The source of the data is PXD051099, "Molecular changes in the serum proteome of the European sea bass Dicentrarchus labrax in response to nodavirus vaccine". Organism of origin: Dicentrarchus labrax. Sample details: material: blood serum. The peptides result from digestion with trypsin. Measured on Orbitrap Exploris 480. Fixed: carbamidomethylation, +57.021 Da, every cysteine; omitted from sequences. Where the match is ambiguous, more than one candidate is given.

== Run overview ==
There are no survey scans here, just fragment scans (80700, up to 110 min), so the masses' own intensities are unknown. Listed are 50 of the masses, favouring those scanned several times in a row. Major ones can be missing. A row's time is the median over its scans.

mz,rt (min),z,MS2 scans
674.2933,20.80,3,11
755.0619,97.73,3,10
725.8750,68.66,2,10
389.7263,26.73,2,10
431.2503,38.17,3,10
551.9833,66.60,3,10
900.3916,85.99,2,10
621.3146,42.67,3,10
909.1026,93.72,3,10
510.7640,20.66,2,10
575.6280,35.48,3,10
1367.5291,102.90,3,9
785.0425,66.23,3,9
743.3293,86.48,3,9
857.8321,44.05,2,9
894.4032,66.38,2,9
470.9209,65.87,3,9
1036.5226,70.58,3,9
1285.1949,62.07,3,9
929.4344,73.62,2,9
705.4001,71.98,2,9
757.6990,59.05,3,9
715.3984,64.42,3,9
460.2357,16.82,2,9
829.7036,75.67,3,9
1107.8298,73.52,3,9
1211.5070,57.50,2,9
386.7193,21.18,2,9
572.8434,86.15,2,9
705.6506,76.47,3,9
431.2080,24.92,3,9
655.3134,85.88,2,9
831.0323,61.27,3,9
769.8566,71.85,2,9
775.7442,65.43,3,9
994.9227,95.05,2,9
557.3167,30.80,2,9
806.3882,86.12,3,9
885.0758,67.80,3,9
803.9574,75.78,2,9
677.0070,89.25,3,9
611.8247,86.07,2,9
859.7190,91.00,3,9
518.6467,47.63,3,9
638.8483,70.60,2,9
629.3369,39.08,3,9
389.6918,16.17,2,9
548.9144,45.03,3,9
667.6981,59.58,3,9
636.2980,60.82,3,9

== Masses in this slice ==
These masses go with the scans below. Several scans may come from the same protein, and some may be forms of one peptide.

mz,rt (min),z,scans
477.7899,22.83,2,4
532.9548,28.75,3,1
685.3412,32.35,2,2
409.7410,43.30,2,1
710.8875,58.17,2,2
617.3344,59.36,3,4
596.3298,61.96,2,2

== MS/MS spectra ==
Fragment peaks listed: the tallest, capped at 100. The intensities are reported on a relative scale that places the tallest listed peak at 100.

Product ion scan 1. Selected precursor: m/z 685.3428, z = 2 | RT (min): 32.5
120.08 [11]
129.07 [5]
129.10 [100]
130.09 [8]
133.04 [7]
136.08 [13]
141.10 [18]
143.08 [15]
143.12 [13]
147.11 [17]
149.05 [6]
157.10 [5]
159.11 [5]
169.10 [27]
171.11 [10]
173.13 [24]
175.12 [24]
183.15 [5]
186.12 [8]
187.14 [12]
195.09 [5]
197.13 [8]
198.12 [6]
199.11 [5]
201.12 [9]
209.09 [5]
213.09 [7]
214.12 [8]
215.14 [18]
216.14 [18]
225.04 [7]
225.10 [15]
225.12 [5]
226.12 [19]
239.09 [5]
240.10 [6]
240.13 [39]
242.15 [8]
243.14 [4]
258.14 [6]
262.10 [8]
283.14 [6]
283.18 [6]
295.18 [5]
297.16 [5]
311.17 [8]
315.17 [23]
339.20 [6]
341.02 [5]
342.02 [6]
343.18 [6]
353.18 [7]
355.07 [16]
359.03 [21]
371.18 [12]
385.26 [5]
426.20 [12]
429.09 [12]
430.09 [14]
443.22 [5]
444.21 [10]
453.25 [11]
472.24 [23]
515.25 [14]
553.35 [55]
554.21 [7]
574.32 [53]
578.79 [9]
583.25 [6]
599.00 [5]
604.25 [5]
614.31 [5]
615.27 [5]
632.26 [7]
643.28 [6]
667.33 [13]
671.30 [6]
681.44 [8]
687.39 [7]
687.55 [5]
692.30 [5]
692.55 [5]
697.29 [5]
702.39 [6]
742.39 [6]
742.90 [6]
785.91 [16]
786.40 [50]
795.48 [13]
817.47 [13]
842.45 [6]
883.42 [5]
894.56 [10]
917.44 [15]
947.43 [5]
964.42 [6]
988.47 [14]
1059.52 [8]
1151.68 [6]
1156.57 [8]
Assigned peaks: y1+ +K = 147.11, y6+ = 574.32, y8+ +PD = 786.40, y9+ +M = 917.44, y10+ +A = 988.47, y11+ +A = 1059.52, y12+ +P = 1156.57, y12++ = 578.79, y13++ +A = 614.31, b2+ +AA = 143.08, b3+ +A = 214.12, b4+ +P = 311.17, b6+ +AA = 453.25, y1-H2O+ = 129.10, y1-NH3+ = 130.09, a3+ = 186.12, a4+ = 283.18
Candidates, best first: {"AAAPAAMPDPGATTK": "confident, 99%"}
Source protein: Ig-like domain-containing protein (icam5, A0A8C4HE09)

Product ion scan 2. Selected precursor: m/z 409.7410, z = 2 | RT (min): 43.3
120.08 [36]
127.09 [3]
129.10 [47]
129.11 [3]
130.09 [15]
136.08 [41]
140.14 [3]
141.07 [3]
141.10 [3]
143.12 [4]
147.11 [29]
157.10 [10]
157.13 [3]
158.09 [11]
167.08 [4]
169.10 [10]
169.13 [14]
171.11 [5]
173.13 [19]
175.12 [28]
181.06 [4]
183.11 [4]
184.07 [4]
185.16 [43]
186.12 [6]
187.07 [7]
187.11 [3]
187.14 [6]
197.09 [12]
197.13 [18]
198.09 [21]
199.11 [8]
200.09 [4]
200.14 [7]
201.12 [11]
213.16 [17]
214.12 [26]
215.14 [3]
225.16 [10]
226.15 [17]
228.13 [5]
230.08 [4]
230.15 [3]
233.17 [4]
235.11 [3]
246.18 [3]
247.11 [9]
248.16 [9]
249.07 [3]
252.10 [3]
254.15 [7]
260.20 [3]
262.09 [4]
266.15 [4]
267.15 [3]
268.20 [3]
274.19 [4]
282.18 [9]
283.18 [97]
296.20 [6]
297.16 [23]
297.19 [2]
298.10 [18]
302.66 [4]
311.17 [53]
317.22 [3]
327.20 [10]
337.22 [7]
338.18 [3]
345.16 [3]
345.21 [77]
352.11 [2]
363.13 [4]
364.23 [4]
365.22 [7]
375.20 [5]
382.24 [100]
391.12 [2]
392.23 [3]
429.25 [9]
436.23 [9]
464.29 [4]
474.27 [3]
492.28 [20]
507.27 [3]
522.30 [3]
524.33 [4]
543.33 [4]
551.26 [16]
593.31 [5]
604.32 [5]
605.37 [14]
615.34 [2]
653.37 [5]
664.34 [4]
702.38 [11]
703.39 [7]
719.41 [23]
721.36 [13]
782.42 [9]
Assigned peaks: y1+ +K = 147.11, y2+ +T = 248.16, y3+ +P = 345.21, y4+ +F = 492.28, y5+ +L = 605.37, y6+ +N = 719.41, b2+ +VN = 214.12, b3+ +L = 327.20, b4+ +F = 474.27, y1-H2O+ = 129.10, y1-NH3+ = 130.09, y2-H2O+ = 230.15, y6-NH3+ = 702.38, b2-NH3+ = 197.09, a2+ = 186.12, int NLF = 375.20, Imm-F = 120.08
Candidates, best first: {"VNLFPTK": "confident, 99%"}
Source protein: Ig-like domain-containing protein (icam5, A0A8C4HE09)

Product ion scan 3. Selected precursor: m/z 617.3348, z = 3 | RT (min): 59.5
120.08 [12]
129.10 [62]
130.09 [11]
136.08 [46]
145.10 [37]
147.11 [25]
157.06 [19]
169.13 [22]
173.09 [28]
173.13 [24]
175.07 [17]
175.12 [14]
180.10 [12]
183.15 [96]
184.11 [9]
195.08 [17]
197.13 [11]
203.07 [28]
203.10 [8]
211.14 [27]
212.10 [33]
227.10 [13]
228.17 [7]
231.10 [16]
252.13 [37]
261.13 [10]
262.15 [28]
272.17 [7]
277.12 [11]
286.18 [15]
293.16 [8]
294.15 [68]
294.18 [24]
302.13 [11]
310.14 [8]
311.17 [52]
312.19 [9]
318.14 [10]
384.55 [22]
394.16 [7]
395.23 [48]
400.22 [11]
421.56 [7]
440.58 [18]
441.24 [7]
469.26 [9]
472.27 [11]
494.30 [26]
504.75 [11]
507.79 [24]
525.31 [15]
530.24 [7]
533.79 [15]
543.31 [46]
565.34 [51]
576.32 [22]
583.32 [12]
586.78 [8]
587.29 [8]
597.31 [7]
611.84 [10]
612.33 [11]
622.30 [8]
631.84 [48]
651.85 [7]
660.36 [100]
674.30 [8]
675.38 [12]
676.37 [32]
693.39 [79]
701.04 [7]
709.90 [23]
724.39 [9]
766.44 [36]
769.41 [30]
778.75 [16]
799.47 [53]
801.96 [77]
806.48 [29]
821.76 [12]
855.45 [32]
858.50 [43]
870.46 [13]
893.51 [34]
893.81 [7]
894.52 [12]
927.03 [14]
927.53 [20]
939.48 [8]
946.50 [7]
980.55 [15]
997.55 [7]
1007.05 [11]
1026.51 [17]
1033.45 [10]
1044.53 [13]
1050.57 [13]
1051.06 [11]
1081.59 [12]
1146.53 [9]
Assigned peaks: y1+ +K = 147.11, y2+ +F = 294.18, y3+ +T = 395.23, y4+ +V = 494.30, y5+ +A = 565.34, y6+ +Q = 693.39, y7+ +I = 806.48, y8+ +S = 893.51, y9+ +S = 980.55, y10+ +T = 1081.59, b2+ +SD = 203.07, b3+ +V = 302.13, b5+ +KL = 543.31, b7+ +PE = 769.41, b8+ +T = 870.46, b10+ +SS = 1044.53, y1-H2O+ = 129.10, y1-NH3+ = 130.09, y6-H2O+ = 675.38, y6-NH3+ = 676.37, y11-NH3++ = 597.31, b5-H2O+ = 525.31, b9-H2O+ = 939.48, b10-H2O+ = 1026.51, a2+ = 175.07, int SIQA = 400.22, int LPET = 441.24, Imm-F = 120.08
Candidates, best first: {"SDVKLPETSSIQAVTFK": "confident, 99%"}
Source protein: Vitellogenin domain-containing protein (pum2, A0A8P4GDW4)

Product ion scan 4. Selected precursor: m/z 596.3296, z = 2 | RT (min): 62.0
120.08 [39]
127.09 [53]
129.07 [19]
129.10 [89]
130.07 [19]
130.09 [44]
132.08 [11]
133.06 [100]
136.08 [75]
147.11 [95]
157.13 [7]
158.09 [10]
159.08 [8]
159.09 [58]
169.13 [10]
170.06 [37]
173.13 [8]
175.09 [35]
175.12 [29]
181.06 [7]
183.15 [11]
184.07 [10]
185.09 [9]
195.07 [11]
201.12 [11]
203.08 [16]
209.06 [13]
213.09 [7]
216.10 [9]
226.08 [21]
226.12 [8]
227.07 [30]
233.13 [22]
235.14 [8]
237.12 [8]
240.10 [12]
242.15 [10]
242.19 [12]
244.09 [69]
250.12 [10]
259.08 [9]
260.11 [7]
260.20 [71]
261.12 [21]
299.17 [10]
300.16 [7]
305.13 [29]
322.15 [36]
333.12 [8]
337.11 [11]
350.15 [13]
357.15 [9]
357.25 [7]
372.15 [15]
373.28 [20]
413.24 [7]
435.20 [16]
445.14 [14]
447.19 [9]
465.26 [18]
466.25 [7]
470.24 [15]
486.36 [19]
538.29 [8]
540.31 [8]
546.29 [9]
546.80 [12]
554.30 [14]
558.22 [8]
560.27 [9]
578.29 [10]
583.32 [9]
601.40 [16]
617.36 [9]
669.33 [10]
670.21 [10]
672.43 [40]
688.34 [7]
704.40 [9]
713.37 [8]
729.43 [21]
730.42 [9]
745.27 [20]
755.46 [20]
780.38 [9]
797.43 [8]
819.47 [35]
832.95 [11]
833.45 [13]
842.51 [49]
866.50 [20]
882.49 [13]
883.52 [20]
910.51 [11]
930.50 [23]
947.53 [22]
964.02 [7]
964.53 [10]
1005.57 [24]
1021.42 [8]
Assigned peaks: y1+ +K = 147.11, y2+ +I = 260.20, y3+ +I = 373.28, y6+ +NNQ = 729.43, y7+ +I = 842.51, y8+ +Y = 1005.57, b2+ +WY = 350.15, y1-H2O+ = 129.10, y1-NH3+ = 130.09, y2-H2O+ = 242.19, a2+ = 322.15, int NNQ = 357.15, int INNQ = 470.24, Imm-Y = 136.08, Imm-W = 159.09
Candidates, best first: {"WYINNQIIK": "confident, 99%"}
Source protein: Ig-like domain-containing protein (icam5, A0A8C4HE09)
Probably mixed in: DQQM[Oxidation]ADLILK, 2+, precursor 595.81. Ions: b2+ = 244.09, b3+ = 372.15, y4+ = 486.36, y6+ = 672.43, y7+ = 819.47, y8+ = 947.53

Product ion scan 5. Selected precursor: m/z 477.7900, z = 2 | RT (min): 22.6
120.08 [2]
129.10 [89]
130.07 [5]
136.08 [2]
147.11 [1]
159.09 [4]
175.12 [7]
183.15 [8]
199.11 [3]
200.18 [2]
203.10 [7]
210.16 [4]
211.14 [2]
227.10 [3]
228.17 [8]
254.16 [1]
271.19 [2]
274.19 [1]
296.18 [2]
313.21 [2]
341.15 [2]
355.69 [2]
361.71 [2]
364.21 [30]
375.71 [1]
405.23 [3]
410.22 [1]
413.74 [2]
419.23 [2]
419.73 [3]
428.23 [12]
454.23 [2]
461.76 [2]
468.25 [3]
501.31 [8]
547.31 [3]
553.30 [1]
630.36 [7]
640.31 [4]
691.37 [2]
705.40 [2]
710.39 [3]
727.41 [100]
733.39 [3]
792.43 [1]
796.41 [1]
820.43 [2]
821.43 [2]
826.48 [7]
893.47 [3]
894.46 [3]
Assigned peaks: y1+ +R = 175.12, y2+ +V = 274.19, y4+ +NL = 501.31, y5+ +E = 630.36, y6+ +P = 727.41, y6++ = 364.21, y7+ +V = 826.48, y7++ = 413.74, b2+ +KV = 228.17, y6-NH3+ = 710.39, y6-NH3++ = 355.69, y7-NH3++ = 405.23, b2-H2O+ = 210.16, b2-NH3+ = 211.14, a2+ = 200.18, int PE-CO = 199.11, int PE = 227.10, int PEN = 341.15, int PENL = 454.23, int PENLV = 553.30
Candidates, best first: {"KVPENLVR": "confident, 99%"}
Source protein: Vitellogenin domain-containing protein (pum2, A0A8P4GDW4)

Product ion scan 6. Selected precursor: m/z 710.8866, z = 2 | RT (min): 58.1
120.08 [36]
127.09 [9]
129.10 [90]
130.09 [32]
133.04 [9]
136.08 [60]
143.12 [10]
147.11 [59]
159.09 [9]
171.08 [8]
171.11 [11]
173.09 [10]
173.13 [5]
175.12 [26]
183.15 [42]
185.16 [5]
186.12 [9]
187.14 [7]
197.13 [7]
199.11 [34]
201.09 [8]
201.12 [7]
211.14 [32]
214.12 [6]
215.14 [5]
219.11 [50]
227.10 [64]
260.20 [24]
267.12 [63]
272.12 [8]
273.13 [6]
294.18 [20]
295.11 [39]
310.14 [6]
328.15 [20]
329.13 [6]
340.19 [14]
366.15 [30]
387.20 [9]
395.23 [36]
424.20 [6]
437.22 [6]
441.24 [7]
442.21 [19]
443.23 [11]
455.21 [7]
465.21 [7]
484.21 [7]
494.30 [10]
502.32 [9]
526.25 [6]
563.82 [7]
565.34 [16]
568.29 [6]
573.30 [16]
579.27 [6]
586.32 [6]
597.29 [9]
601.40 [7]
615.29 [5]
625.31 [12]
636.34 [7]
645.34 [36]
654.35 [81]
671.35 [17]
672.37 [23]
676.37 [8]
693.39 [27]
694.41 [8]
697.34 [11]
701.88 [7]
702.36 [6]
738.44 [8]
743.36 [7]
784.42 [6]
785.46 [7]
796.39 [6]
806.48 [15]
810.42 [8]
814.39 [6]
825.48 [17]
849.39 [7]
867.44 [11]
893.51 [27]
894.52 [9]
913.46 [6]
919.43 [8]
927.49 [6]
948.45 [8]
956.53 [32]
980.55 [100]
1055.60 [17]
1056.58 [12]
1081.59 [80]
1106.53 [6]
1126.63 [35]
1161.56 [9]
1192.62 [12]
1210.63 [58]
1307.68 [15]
Against scan 3, this peptide measures about 429.22 Da lighter. Recurring here: scan 3's y3+, y4+, y5+, y6+, y7+, y8+, y9+ and y10+. Shifted by that mass: that scan's b7+ to 340.19 (b3+ here), b8+ to 441.24 (b4+ here), b10+ to 615.29 (b6+ here).
Assigned peaks: y1+ +K = 147.11, y2+ +F = 294.18, y3+ +T = 395.23, y4+ +V = 494.30, y5+ +A = 565.34, y6+ +Q = 693.39, y7+ +I = 806.48, y8+ +S = 893.51, y9+ +S = 980.55, y10+ +T = 1081.59, y11+ +E = 1210.63, y12+ +P = 1307.68, y12++ = 654.35, b2+ +LP = 211.14, b3+ +E = 340.19, b4+ +T = 441.24, b6+ +SS = 615.29, b9+ +IQA = 927.49, y1-H2O+ = 129.10, y1-NH3+ = 130.09, y6-NH3+ = 676.37, y11-H2O+ = 1192.62, y12-H2O++ = 645.34, b6-H2O+ = 597.29, a2+ = 183.15, p-H2O++ = 701.88, int AV-CO = 143.12, int AV = 171.11, int SI-CO = 173.13, int PE-CO = 199.11, int SI = 201.12, int PE = 227.10, int PET-H2O = 310.14, int PET = 328.15, Imm-F = 120.08
Candidates, best first: {"LPETSSIQAVTFK": "confident, 99%"}
Source protein: Vitellogenin domain-containing protein (pum2, A0A8P4GDW4)

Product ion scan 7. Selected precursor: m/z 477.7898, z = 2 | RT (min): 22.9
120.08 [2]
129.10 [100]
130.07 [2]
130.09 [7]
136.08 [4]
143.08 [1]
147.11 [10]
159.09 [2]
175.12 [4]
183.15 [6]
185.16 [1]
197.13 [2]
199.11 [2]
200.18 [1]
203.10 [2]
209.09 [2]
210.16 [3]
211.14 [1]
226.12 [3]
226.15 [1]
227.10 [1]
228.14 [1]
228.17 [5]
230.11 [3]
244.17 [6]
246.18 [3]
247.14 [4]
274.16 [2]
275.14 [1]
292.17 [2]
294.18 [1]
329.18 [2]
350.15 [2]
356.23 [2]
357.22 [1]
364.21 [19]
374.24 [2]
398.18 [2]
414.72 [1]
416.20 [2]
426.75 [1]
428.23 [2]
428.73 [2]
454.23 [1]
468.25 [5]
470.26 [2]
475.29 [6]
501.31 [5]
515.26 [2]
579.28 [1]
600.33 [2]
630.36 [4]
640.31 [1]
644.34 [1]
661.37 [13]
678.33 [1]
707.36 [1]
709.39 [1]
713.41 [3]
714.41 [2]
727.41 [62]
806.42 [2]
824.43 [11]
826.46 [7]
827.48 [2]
The same precursor as scan 5 and at about the same time. Recurring here: that scan's b2+, y1+, y4+, y5+, y6+ and y6++.
Assigned peaks: y1+ +R = 175.12, y4+ +NLV = 501.31, y5+ +E = 630.36, y6+ +P = 727.41, y6++ = 364.21, b2+ +KV = 228.17, b2-H2O+ = 210.16, b2-NH3+ = 211.14, a2+ = 200.18, int PENL = 454.23
Candidates, best first: {"KVPENLVR": "confident, 99%"}
Source protein: Vitellogenin domain-containing protein (pum2, A0A8P4GDW4)

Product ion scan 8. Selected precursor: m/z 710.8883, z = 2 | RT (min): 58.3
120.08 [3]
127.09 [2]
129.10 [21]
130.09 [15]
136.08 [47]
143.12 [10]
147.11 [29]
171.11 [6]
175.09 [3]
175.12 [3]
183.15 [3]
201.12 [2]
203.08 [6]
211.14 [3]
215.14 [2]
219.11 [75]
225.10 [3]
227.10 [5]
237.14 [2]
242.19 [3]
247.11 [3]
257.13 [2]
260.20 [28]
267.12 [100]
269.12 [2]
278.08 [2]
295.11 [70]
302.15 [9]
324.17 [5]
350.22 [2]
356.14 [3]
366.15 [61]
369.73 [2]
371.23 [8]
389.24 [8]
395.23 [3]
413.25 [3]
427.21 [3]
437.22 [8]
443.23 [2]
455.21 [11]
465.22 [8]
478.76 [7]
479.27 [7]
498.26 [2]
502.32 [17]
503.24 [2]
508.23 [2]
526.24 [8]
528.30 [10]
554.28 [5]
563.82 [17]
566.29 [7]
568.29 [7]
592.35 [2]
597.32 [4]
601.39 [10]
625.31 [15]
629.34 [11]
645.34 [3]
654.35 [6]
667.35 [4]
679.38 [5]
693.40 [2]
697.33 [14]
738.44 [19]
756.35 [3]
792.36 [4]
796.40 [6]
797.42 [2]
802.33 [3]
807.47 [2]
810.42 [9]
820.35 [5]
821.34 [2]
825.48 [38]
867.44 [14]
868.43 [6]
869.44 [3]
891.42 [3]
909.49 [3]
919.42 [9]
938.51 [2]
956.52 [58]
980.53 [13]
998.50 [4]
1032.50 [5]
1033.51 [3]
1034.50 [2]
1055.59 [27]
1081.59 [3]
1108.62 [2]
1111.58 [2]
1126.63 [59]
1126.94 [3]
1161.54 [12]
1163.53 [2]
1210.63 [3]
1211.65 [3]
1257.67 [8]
Same precursor as scan 6 and at about the same time. The peaks in common include scan 6's b2+, y1+, y3+, y6+, y9+, y10+, y11+ and y12++.
Assigned peaks: y1+ +K = 147.11, y3+ +TF = 395.23, y6+ +QAV = 693.40, y9+ +SSI = 980.53, y10+ +T = 1081.59, y11+ +E = 1210.63, y12++ +P = 654.35, b2+ +LP = 211.14, y1-H2O+ = 129.10, y1-NH3+ = 130.09, y12-H2O++ = 645.34, a2+ = 183.15, Imm-F = 120.08
Candidates, best first: {"LPETSSIQAVTFK": "fairly confident, 90%"}
Source protein: Vitellogenin domain-containing protein (pum2, A0A8P4GDW4)

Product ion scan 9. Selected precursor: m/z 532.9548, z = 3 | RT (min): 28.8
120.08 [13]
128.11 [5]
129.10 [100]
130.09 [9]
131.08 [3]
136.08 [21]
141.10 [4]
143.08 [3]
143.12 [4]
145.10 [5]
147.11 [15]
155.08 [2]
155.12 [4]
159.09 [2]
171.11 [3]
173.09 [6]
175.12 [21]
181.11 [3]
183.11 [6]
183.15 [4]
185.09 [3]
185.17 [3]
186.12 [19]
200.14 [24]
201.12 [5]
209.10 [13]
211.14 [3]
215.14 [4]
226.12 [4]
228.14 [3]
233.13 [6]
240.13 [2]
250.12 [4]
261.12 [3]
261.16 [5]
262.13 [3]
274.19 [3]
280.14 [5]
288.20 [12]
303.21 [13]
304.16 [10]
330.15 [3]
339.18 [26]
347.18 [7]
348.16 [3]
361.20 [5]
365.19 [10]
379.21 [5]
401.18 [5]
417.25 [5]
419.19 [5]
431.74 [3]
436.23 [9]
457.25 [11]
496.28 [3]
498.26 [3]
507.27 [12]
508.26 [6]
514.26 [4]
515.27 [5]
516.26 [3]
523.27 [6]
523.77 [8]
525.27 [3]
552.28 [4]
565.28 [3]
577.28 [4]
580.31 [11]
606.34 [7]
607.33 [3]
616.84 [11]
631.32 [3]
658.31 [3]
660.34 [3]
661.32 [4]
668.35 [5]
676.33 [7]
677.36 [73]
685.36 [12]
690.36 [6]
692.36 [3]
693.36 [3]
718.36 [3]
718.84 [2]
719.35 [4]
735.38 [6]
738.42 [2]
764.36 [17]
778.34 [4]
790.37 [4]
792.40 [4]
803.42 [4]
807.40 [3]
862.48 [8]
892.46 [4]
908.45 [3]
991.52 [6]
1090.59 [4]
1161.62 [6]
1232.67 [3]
Assigned peaks: y1+ +R = 175.12, y2+ +L = 288.20, y3+ +E = 417.25, y4+ +Y = 580.31, y5+ +P = 677.36, y5++ = 339.18, y7+ +GK = 862.48, y7++ = 431.74, y8+ +E = 991.52, y9+ +V = 1090.59, y10+ +A = 1161.62, y11+ +A = 1232.67, y11++ = 616.84, y12++ +H = 685.36, y12+++ = 457.25, b2+ +NI = 228.14, b3+ +H = 365.19, b4+ +A = 436.23, b5+ +A = 507.27, b6+ +V = 606.34, b7+ +E = 735.38, b8+ +G = 792.40, y5-NH3+ = 660.34, b3-H2O+ = 347.18, b7-NH3+ = 718.36, a2+ = 200.14, int HAA = 280.14, int HAAV = 379.21, Imm-Y = 136.08
Candidates, best first: {"NIHAAVEGKPYELR": "confident, 99%"}
Source protein: Ig-like domain-containing protein (icam5, A0A8C4HE09)

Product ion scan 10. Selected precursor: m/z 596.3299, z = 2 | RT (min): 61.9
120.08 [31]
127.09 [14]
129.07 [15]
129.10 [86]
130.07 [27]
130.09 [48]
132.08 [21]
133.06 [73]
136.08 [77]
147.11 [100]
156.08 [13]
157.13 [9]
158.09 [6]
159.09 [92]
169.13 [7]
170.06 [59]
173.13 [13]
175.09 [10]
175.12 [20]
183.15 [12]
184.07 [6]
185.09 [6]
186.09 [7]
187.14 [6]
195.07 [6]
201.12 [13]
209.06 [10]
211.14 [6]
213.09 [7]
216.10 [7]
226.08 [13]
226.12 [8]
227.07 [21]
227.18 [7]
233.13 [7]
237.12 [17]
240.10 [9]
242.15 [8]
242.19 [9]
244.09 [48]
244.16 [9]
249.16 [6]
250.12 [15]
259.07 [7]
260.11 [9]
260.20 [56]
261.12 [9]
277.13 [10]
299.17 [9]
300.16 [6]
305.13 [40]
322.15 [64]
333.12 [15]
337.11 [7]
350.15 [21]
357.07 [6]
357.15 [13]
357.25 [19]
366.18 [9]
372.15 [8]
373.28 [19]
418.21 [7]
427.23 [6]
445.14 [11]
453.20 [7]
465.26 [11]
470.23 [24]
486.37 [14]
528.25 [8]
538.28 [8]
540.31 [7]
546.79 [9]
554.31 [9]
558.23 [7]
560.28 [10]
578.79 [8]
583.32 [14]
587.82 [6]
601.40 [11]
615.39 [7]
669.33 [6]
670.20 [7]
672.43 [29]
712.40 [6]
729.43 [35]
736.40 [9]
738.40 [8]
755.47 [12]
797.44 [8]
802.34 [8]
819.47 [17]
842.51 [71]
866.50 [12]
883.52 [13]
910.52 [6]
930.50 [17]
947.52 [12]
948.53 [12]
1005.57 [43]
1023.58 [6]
Same precursor as scan 4 and at about the same time. Shared peaks include that scan's b2+, y1+, y2+, y3+, y6+, y7+ and y8+.
Assigned peaks: y1+ +K = 147.11, y2+ +I = 260.20, y3+ +I = 373.28, y6+ +NNQ = 729.43, y7+ +I = 842.51, y8+ +Y = 1005.57, b2+ +WY = 350.15, y1-H2O+ = 129.10, y1-NH3+ = 130.09, y2-H2O+ = 242.19, y6-NH3+ = 712.40, a2+ = 322.15, p-NH3++ = 587.82, int NNQ = 357.15, int INNQ = 470.23, Imm-Y = 136.08, Imm-W = 159.09
Candidates, best first: {"WYINNQIIK": "confident, 99%"}
Source protein: Ig-like domain-containing protein (icam5, A0A8C4HE09)
Probably mixed in: DQQM[Oxidation]ADLILK, 2+, precursor 595.81. Ions: b2+ = 244.09, b3+ = 372.15, y4+ = 486.37, y6+ = 672.43, y8+ = 947.52

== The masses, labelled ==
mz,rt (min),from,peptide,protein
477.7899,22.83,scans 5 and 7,KVPENLVR,pum2
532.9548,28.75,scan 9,NIHAAVEGKPYELR,icam5
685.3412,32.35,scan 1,AAAPAAMPDPGATTK,icam5
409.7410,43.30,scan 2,VNLFPTK,icam5
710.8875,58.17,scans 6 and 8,LPETSSIQAVTFK,pum2
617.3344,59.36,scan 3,SDVKLPETSSIQAVTFK,pum2
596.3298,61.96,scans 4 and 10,WYINNQIIK,icam5

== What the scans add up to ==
- Scans 1, 2, 4, 9 and 10: 4 peptides of Ig-like domain-containing protein (icam5, A0A8C4HE09). These scans cover residues 117-123, 153-161, 415-428 and 596-610 of its 1399 residues.
- Scans 3, 5, 6, 7 and 8: 3 peptides of Vitellogenin domain-containing protein (pum2, A0A8P4GDW4). These scans cover residues 705-712 and 1097-1113 of its 2838 residues.